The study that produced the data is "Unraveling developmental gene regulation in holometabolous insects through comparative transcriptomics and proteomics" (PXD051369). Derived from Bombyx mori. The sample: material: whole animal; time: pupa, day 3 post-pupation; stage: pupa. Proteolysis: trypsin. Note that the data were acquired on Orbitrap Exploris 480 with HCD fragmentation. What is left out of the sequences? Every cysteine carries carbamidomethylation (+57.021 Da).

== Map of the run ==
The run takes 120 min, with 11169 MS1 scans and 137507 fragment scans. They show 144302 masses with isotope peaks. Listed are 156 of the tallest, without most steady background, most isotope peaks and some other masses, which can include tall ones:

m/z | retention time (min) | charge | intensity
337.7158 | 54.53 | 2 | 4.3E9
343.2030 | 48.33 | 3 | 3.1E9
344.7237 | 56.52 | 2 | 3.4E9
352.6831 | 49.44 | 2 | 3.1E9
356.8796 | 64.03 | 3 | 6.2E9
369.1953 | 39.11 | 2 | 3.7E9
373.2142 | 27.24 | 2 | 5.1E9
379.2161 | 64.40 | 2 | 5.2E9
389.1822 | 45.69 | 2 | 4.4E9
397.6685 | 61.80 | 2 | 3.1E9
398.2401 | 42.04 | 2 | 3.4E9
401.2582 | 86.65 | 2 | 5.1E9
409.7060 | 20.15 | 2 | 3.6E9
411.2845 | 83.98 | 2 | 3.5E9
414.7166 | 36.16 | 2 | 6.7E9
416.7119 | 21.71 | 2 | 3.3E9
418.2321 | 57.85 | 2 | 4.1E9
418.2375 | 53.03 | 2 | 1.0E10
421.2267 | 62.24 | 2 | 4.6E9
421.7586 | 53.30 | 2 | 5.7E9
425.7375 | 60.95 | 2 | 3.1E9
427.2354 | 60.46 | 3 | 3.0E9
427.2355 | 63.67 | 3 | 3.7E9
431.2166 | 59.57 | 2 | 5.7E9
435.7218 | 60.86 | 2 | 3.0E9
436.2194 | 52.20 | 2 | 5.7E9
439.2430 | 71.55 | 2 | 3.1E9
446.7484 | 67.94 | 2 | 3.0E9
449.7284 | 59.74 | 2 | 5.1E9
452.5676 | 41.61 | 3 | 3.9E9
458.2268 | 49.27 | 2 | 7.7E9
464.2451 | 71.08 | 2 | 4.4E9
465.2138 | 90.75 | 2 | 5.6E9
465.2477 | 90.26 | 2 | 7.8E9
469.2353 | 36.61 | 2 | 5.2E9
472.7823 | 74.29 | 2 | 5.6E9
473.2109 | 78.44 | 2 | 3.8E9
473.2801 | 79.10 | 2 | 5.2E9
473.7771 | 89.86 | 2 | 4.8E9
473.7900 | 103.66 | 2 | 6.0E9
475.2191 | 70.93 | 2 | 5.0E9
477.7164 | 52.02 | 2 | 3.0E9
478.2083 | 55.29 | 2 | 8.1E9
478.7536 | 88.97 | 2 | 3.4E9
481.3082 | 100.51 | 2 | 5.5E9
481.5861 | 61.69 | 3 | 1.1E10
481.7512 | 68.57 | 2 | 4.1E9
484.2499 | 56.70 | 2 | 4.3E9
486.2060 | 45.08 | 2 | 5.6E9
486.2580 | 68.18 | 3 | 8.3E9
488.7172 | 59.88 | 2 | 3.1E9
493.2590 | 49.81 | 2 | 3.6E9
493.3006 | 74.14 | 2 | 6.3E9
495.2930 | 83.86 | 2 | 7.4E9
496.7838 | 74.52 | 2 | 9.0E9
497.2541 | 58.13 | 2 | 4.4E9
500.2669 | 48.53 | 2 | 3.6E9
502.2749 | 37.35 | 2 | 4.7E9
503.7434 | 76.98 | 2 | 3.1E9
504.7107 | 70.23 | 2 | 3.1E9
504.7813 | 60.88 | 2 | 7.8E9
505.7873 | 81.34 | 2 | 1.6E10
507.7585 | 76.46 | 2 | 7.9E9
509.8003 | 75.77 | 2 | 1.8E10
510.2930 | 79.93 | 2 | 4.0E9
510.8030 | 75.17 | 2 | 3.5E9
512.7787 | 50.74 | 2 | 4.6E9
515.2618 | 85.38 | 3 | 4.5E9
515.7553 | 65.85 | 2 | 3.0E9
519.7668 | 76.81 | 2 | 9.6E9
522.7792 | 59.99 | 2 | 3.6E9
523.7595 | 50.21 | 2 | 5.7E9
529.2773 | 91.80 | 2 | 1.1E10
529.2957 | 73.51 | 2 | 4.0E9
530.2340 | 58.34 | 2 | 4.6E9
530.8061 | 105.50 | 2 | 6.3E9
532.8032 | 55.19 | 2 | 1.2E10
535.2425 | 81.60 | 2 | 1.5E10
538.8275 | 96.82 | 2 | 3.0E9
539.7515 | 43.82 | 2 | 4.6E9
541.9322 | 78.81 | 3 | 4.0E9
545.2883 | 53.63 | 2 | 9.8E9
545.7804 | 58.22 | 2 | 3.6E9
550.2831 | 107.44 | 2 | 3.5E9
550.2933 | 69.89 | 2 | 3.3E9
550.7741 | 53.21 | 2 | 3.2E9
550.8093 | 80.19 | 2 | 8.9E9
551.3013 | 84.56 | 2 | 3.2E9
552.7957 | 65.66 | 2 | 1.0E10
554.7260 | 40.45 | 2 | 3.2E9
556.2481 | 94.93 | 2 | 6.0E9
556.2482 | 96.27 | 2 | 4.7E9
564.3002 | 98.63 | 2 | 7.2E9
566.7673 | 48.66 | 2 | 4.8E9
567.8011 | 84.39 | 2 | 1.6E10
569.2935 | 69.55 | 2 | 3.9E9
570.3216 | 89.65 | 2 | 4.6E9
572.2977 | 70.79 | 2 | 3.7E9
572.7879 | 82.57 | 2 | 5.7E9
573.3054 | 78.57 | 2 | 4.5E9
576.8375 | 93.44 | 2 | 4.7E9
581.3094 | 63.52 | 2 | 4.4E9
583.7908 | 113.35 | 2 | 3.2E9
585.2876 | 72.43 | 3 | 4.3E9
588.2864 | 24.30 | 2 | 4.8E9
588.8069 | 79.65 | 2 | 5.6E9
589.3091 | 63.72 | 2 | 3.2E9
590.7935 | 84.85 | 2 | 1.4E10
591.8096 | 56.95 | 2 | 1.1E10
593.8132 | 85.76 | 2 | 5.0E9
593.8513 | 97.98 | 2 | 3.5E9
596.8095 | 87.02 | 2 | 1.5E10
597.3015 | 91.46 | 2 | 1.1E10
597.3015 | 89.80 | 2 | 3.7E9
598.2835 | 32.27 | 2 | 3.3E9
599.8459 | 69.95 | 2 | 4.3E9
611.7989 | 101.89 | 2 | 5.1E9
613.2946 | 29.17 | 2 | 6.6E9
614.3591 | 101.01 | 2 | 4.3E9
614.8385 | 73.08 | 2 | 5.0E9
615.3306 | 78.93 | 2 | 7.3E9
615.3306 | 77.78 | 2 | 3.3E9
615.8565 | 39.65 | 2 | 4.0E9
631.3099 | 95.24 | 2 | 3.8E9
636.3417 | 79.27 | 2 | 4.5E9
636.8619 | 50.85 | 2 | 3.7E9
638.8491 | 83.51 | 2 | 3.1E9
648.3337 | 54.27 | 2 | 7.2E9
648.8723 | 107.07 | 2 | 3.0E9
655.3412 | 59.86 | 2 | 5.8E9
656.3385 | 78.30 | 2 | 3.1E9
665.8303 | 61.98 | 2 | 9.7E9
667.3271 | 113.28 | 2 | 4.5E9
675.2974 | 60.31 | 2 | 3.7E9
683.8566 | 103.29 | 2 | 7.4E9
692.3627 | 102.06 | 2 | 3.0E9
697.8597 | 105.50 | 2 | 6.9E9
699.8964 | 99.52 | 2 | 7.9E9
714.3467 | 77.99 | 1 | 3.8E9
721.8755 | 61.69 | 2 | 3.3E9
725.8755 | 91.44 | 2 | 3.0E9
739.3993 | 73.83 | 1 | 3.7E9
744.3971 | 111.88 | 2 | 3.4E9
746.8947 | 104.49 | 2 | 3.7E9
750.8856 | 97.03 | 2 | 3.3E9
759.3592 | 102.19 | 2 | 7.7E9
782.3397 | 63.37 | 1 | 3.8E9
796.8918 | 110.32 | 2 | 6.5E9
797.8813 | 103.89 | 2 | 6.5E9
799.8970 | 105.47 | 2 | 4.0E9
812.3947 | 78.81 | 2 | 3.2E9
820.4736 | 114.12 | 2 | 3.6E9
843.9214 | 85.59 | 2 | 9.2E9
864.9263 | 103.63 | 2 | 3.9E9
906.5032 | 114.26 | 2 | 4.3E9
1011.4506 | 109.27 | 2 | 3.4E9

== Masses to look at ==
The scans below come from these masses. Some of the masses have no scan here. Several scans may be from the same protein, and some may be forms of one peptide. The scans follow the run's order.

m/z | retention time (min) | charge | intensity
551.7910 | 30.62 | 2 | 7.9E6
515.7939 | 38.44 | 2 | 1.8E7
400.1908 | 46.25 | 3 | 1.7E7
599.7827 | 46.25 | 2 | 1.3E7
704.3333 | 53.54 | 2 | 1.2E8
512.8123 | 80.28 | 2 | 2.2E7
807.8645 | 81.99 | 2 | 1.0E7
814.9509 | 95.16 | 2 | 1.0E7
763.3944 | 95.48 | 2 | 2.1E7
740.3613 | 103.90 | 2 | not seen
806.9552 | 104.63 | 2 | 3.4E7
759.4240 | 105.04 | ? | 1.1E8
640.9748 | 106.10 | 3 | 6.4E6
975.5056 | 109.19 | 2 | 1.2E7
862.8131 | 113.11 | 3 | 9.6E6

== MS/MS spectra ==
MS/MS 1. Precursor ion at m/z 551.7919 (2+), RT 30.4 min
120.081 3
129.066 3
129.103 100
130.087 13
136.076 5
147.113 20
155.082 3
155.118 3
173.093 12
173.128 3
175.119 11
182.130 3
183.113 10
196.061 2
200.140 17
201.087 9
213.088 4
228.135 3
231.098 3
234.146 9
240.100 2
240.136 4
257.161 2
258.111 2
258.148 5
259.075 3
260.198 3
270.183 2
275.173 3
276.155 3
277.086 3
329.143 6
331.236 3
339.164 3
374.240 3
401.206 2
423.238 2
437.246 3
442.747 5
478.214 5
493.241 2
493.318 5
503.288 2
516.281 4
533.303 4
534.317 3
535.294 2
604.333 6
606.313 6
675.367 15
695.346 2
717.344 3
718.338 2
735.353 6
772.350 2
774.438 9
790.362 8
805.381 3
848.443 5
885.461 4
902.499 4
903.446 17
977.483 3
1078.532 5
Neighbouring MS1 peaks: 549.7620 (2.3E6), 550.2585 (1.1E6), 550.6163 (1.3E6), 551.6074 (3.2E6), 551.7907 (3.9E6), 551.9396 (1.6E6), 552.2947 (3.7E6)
Ions assigned: {"147.113": "y1", "275.173": "y2", "374.240": "y3", "503.288": "y4", "604.333": "y5", "675.367": "y6", "774.438": "y7", "902.499": "y8", "516.281": "y9^2", "201.087": "b2", "329.143": "b3", "129.103": "y1-18", "130.087": "y1-17", "257.161": "y2-18", "258.148": "y2-17", "885.461": "y8-17", "442.747": "y8-18^2", "173.093": "a2", "401.206": "internal VATE"}
Putative peptide: AEQVATEVQK
ID confidence: 0.99
Protein: Uncharacterized protein (A0A8R2AL83)

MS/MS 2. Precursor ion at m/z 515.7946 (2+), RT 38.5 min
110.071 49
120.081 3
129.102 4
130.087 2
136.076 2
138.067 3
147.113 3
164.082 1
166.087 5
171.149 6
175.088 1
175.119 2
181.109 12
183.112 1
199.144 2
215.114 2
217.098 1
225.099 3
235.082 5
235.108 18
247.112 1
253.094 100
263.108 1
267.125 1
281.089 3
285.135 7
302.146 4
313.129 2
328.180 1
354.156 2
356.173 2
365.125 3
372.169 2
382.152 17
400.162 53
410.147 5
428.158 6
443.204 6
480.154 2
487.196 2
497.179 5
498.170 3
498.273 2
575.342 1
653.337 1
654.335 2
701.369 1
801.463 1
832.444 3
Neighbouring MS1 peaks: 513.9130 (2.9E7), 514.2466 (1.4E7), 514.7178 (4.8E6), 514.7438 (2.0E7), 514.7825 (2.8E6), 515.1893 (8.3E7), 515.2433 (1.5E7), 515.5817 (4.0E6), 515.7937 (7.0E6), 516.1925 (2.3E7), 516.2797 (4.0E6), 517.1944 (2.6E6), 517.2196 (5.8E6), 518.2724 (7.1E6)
Ions assigned: {"147.113": "y1", "575.342": "y5", "832.444": "y7", "199.144": "b2", "129.102": "y1-18", "130.087": "y1-17", "171.149": "a2"}
Putative peptide: VVEQTVEVK
ID confidence: 0.90
Protein: Uncharacterized protein (A0A8R2AL83)

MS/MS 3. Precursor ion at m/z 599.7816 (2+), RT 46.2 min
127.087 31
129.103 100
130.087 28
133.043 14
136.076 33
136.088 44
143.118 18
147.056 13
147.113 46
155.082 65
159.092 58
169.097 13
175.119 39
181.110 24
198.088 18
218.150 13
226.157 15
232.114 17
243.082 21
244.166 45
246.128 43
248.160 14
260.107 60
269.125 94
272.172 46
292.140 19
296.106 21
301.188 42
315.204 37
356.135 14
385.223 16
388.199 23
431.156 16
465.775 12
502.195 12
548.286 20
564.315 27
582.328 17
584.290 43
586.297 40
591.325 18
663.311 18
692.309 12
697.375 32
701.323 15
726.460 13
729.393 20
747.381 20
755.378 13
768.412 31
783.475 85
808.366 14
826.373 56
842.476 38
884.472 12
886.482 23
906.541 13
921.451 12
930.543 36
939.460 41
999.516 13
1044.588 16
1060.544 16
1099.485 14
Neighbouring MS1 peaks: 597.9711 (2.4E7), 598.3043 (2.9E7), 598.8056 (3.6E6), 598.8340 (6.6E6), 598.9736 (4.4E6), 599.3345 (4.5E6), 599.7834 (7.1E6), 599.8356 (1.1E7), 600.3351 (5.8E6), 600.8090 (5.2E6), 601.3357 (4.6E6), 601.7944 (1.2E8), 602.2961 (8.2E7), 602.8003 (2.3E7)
Ions assigned: {"147.113": "y1", "248.160": "y2", "385.223": "y3", "548.286": "y4", "663.311": "y5", "826.373": "y6", "939.460": "y7", "1099.485": "y8", "260.107": "b2", "129.103": "y1-18", "130.087": "y1-17", "808.366": "y6-18", "921.451": "y7-18", "232.114": "a2", "133.043": "immonium C(cam)", "136.076": "immonium Y"}
Putative peptide: VCIYDYHTK
ID confidence: 0.99
Protein: Sedoheptulokinase (101739194, A0A8R2AKZ8)

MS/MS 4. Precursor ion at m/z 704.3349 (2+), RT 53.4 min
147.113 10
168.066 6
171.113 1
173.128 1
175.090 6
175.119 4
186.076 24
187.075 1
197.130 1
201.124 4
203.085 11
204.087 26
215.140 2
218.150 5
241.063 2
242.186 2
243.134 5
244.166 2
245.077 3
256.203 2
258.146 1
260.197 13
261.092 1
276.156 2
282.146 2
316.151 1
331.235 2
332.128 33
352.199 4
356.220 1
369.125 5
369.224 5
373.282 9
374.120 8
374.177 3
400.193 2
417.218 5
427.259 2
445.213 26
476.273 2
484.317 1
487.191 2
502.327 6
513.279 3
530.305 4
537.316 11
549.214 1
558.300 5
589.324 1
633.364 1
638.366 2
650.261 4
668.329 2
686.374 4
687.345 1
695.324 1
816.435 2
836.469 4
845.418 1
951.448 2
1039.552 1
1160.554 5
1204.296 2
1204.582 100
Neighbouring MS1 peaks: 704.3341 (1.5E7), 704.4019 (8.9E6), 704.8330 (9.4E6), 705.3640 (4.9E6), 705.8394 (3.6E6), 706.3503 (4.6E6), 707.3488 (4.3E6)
Ions assigned: none made
Putative peptide: no confident match

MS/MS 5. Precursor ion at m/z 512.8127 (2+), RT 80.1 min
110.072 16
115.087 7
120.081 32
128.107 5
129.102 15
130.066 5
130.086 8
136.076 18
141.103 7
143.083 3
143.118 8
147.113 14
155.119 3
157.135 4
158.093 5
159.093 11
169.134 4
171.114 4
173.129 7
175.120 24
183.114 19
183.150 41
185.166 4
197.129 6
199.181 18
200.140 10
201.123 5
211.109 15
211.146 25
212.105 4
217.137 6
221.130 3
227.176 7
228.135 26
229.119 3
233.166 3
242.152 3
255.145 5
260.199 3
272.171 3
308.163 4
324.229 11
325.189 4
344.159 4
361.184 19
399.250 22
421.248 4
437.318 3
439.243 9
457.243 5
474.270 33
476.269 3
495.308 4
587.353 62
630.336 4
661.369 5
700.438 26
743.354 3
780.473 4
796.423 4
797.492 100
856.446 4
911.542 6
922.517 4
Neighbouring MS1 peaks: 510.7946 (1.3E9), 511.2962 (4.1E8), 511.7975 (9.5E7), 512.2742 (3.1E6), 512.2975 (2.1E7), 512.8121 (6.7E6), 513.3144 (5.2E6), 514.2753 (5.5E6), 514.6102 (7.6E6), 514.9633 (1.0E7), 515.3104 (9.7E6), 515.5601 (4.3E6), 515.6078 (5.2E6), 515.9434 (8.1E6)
Ions assigned: {"175.120": "y1", "361.184": "y3", "474.270": "y4", "587.353": "y5", "700.438": "y6", "797.492": "y7", "399.250": "y7^2", "911.542": "y8", "228.135": "b2", "325.189": "b3", "158.093": "y1-17", "344.159": "y3-17", "457.243": "y4-17", "780.473": "y7-17", "211.109": "b2-17", "308.163": "b3-17", "421.248": "b4-17", "200.140": "a2", "143.118": "internal LG-28", "171.114": "internal LG", "183.150": "internal PL-28", "199.181": "internal LL-28", "211.146": "internal PL", "212.105": "internal NP", "227.176": "internal LL", "324.229": "internal PLL", "437.318": "internal PLLL"}
Putative peptide: INPLLLGER
ID confidence: 0.99
Protein: Sedoheptulokinase (101739194, A0A8R2AKZ8)

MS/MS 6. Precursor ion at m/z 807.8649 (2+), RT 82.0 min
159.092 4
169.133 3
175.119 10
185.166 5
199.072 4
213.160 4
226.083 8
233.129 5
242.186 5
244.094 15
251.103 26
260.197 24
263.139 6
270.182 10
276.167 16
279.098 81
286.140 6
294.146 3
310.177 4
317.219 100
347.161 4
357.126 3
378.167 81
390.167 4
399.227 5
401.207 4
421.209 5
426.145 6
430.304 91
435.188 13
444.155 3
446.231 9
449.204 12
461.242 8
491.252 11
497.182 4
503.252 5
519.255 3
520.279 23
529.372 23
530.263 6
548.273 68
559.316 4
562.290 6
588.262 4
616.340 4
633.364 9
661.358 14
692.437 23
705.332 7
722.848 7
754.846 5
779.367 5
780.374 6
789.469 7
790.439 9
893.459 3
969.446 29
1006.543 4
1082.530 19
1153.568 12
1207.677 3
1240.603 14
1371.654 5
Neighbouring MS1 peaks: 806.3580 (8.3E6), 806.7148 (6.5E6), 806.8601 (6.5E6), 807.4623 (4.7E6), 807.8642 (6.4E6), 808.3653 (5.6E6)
Ions assigned: {"175.119": "y1", "276.167": "y2", "519.255": "y4", "705.332": "y5", "969.446": "y7", "1082.530": "y8", "1153.568": "y9", "1240.603": "y10", "244.094": "b2", "226.083": "b2-18", "357.126": "b3-18", "444.155": "b4-18", "159.092": "immonium W"}
Putative peptide: ENMSALYTWQDTR
ID confidence: 0.99
Protein: Sedoheptulokinase (101739194, A0A8R2AKZ8)

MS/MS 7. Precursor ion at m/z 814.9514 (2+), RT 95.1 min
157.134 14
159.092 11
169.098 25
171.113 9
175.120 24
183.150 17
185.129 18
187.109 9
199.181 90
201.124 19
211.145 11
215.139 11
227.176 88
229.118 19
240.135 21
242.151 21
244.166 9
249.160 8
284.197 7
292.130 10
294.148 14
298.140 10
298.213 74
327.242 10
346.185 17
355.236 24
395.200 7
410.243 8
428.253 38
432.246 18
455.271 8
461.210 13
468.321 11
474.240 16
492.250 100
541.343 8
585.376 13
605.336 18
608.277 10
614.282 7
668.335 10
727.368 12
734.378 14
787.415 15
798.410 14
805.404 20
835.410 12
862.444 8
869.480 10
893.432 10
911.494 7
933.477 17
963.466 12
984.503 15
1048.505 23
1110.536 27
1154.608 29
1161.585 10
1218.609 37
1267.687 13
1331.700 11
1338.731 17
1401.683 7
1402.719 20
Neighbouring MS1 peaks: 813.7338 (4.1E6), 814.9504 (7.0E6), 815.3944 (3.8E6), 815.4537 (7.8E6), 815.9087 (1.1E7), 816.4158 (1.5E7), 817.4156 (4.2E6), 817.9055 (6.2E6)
Ions assigned: {"294.148": "y2", "395.200": "y3", "492.250": "y4", "605.336": "y5", "734.378": "y6", "862.444": "y7", "933.477": "y8", "1048.505": "y9", "1161.585": "y10", "1218.609": "y11", "1331.700": "y12", "1402.719": "y13", "227.176": "b2", "298.213": "b3", "468.321": "b5", "428.253": "y4-64", "474.240": "y4-18", "869.480": "y8-64", "984.503": "y9-64", "1154.608": "y11-64", "1267.687": "y12-64", "1338.731": "y13-64", "199.181": "a2", "157.134": "internal IA-28", "171.113": "internal LG", "183.150": "internal LP-28", "185.129": "internal IA", "201.124": "internal LD-28", "211.145": "internal LP", "229.118": "internal LD", "242.151": "internal ALG", "284.197": "internal LGL", "355.236": "internal IALG"}
Putative peptide: IIALGLDAQELPTM[+15.9949]K
ID confidence: 0.99
Protein: Sedoheptulokinase (101739194, A0A8R2AKZ8)

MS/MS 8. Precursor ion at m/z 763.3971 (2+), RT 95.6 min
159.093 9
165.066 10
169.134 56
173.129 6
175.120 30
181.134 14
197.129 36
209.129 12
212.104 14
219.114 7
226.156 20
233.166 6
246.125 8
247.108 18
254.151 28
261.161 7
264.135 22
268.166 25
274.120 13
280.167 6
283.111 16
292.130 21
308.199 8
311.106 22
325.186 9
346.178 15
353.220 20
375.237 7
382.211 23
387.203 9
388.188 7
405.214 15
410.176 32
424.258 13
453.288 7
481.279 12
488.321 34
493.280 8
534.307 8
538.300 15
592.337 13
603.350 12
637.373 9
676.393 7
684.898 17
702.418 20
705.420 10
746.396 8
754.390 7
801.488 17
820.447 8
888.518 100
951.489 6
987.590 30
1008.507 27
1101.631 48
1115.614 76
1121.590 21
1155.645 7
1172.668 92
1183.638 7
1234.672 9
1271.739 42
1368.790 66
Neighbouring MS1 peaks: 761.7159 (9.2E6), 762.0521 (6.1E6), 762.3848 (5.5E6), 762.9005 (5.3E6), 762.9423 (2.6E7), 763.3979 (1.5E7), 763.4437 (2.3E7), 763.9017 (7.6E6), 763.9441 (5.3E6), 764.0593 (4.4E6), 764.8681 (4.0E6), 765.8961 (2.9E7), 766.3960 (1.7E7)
Ions assigned: {"592.337": "y6", "705.420": "y7", "820.447": "y8", "951.489": "y9", "1008.507": "y10", "1121.590": "y11", "1234.672": "y12", "292.130": "b2", "405.214": "b3", "274.120": "b2-18", "387.203": "b3-18", "388.188": "b3-17", "264.135": "a2", "754.390": "parent-18^2"}
Putative peptide: QYILGMDIGTTSVK
ID confidence: 0.90
Protein: Sedoheptulokinase (101739194, A0A8R2AKZ8)

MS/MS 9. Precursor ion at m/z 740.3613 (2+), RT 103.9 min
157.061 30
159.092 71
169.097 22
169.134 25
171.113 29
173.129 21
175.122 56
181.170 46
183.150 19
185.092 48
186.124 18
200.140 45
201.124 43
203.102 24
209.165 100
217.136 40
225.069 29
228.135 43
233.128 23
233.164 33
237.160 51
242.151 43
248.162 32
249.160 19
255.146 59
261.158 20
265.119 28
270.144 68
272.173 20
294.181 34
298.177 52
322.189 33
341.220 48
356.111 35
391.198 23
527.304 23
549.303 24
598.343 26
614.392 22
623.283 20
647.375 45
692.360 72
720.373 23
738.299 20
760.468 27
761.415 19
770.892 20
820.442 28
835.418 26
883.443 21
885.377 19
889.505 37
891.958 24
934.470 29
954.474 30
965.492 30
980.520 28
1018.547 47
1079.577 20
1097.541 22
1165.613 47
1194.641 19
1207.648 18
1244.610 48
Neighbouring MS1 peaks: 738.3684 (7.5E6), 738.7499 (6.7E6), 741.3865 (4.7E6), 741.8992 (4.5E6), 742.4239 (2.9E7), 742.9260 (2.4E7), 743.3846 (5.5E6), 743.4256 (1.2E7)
Ions assigned: none made
Putative peptide: not identified

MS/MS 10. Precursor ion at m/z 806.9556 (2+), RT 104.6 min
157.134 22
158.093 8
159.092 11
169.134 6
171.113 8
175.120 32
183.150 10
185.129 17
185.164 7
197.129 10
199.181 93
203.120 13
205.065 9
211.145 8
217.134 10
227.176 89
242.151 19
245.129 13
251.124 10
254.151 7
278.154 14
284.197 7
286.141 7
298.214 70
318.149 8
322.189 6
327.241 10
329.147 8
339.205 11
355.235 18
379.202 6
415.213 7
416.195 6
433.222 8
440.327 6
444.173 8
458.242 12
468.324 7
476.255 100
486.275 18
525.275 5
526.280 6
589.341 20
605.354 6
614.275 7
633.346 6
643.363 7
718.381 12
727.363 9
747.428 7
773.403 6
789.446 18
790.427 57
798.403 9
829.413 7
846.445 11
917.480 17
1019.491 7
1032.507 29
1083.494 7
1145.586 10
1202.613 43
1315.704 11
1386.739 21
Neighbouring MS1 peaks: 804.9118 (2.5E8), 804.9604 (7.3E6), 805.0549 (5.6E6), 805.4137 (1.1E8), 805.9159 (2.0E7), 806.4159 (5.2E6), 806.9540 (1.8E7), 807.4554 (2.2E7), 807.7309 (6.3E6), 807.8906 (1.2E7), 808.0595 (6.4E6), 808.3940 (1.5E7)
Compared with scan 7, this peptide measures about 15.99 Da lighter. Shared peaks include scan 7's b2, b3 and b5. Moved by the same mass: scan 7's y2 to 278.154, y3 to 379.202, y4 to 476.255, y5 to 589.341, y6 to 718.381.
Ions assigned: {"278.154": "y2", "379.202": "y3", "476.255": "y4", "589.341": "y5", "718.381": "y6", "846.445": "y7", "917.480": "y8", "1032.507": "y9", "1145.586": "y10", "1202.613": "y11", "1315.704": "y12", "1386.739": "y13", "227.176": "b2", "298.214": "b3", "468.324": "b5", "458.242": "y4-18", "829.413": "y7-17", "415.213": "y7-17^2", "199.181": "a2", "440.327": "a5", "157.134": "internal IA-28", "171.113": "internal LG", "183.150": "internal LP-28", "185.129": "internal IA", "211.145": "internal LP", "242.151": "internal ALG", "284.197": "internal LGL", "286.141": "internal GLD", "329.147": "internal AQE", "355.235": "internal IALG", "444.173": "internal DAQE"}
Putative peptide: IIALGLDAQELPTMK
ID confidence: 0.99
Protein: Sedoheptulokinase (101739194, A0A8R2AKZ8)

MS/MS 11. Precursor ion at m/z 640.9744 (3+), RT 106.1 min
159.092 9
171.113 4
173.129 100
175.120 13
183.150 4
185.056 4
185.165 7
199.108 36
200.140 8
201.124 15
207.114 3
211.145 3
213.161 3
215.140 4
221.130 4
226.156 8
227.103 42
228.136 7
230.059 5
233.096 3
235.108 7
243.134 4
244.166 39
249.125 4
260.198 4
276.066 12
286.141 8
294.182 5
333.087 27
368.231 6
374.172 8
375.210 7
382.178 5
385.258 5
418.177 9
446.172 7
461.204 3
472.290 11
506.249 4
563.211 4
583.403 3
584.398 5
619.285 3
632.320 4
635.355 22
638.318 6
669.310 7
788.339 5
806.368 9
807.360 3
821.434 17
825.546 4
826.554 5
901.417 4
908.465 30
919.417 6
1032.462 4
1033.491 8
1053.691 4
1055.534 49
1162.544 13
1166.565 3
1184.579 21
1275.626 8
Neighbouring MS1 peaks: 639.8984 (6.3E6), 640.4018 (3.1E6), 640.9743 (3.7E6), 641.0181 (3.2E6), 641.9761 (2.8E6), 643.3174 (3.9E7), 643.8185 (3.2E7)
Ions assigned: {"244.166": "y2", "375.210": "y3", "506.249": "y4", "669.310": "y5", "806.368": "y6", "1033.491": "y8", "1162.544": "y9", "1275.626": "y10", "638.318": "y10^2", "201.124": "b2", "226.156": "y2-18", "173.129": "a2", "286.141": "internal DGL", "333.087": "internal CDG", "446.172": "internal LCDG", "563.211": "internal HYMM"}
Putative peptide: SLCDGLIENLHYMMPK
ID confidence: 0.99
Protein: Sedoheptulokinase (101739194, A0A8R2AKZ8)

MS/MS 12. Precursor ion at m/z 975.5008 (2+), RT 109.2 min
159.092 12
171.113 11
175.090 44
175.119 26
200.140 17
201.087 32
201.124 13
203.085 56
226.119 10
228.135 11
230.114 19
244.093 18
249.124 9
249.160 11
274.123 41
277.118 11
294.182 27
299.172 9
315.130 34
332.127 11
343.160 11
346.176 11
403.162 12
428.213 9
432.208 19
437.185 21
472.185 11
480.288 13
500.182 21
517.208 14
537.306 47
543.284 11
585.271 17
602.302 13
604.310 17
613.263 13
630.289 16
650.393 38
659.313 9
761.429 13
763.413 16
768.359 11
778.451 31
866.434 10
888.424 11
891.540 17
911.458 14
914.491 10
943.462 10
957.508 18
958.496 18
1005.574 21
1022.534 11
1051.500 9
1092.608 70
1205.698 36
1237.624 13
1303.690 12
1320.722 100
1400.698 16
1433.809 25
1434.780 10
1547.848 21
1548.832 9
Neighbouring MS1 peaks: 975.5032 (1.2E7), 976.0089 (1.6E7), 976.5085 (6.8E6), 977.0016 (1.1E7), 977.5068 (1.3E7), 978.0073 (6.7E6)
Ions assigned: {"294.182": "y2", "480.288": "y4", "537.306": "y5", "650.393": "y6", "778.451": "y7", "891.540": "y8", "1005.574": "y9", "1092.608": "y10", "1205.698": "y11", "1320.722": "y12", "1433.809": "y13", "1547.848": "y14", "203.085": "b2", "274.123": "b3", "403.162": "b4", "517.208": "b5", "630.289": "b6", "761.429": "y7-17", "1303.690": "y12-17", "500.182": "b5-17", "613.263": "b6-17", "175.090": "a2", "602.302": "a6", "171.113": "internal LG", "200.140": "internal NI-28", "201.087": "internal AE", "201.124": "internal LS", "228.135": "internal NI", "244.093": "internal EN", "299.172": "internal QLG", "315.130": "internal AEN", "332.127": "internal MAE", "428.213": "internal AENI"}
Putative peptide: AMAENIDLSNIQLGSVFK
ID confidence: 0.99
Protein: Sedoheptulokinase (101739194, A0A8R2AKZ8)

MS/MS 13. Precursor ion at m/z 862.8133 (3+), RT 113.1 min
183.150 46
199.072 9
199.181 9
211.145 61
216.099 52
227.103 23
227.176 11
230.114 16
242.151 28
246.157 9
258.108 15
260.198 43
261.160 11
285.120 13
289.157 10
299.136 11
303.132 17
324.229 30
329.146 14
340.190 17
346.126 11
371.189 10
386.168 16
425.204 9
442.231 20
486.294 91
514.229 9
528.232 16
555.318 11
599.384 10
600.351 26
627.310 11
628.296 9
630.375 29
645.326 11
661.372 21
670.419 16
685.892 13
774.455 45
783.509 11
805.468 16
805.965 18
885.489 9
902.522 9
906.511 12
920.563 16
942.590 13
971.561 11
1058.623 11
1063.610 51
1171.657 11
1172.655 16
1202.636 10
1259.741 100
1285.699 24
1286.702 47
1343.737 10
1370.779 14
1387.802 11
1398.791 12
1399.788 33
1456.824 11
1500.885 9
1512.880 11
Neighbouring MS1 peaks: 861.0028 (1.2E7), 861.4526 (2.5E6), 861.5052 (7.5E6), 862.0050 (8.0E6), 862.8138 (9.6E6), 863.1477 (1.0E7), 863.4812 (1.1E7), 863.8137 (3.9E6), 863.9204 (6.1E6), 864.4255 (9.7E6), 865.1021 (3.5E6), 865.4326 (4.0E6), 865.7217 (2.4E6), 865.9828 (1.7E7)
Ions assigned: {"260.198": "y2", "486.294": "y4", "599.384": "y5", "670.419": "y6", "783.509": "y7", "920.563": "y8", "1259.741": "y11", "630.375": "y11^2", "1387.802": "y12", "1500.885": "y13", "971.561": "y17^2", "216.099": "b2", "303.132": "b3", "645.326": "b6", "1370.779": "y12-17", "685.892": "y12-17^2", "906.511": "y16-17^2", "199.072": "b2-17", "285.120": "b3-18", "386.168": "b4-18", "514.229": "b5-18", "627.310": "b6-18", "628.296": "b6-17", "183.150": "internal IP-28", "199.181": "internal LL-28", "211.145": "internal IP", "227.103": "internal PE", "227.176": "internal LL", "230.114": "internal TQ", "242.151": "internal QL", "258.108": "internal QE", "329.146": "internal QEA", "340.190": "internal PEL", "442.231": "internal LQEA", "661.372": "internal PELHLA"}
Putative peptide: TNSTQLLQEALQPELHLAIPEIK
ID confidence: 0.99
Protein: Serine/threonine-protein phosphatase 2A activator (A0A8R2AJX9)

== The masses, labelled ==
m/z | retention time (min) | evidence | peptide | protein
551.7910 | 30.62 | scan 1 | AEQVATEVQK | Uncharacterized protein (A0A8R2AL83)
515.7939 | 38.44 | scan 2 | VVEQTVEVK | Uncharacterized protein (A0A8R2AL83)
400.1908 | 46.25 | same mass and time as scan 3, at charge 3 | VCIYDYHTK | Sedoheptulokinase (A0A8R2AKZ8)
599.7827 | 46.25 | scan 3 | VCIYDYHTK | Sedoheptulokinase (A0A8R2AKZ8)
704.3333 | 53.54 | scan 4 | unknown | -
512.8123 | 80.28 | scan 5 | INPLLLGER | Sedoheptulokinase (A0A8R2AKZ8)
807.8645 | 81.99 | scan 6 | ENMSALYTWQDTR | Sedoheptulokinase (A0A8R2AKZ8)
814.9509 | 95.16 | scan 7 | IIALGLDAQELPTM[+15.9949]K | Sedoheptulokinase (A0A8R2AKZ8)
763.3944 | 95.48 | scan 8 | QYILGMDIGTTSVK | Sedoheptulokinase (A0A8R2AKZ8)
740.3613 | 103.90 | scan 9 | unknown | -
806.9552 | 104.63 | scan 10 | IIALGLDAQELPTMK | Sedoheptulokinase (A0A8R2AKZ8)
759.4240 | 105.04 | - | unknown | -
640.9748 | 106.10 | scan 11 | SLCDGLIENLHYMMPK | Sedoheptulokinase (A0A8R2AKZ8)
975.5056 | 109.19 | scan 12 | AMAENIDLSNIQLGSVFK | Sedoheptulokinase (A0A8R2AKZ8)
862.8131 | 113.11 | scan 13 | TNSTQLLQEALQPELHLAIPEIK | Serine/threonine-protein phosphatase 2A activator (A0A8R2AJX9)

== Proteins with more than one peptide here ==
- Scans 1 and 2: 2 peptides of Uncharacterized protein (A0A8R2AL83). These scans cover residues 279-287 and 323-332 of its 399 residues.
- Scans 3, 5, 6, 7, 8, 10, 11 and 12: 7 peptides of Sedoheptulokinase (101739194, A0A8R2AKZ8). These scans cover residues 7-29, 115-127, 345-368 and 375-408 of its 462 residues.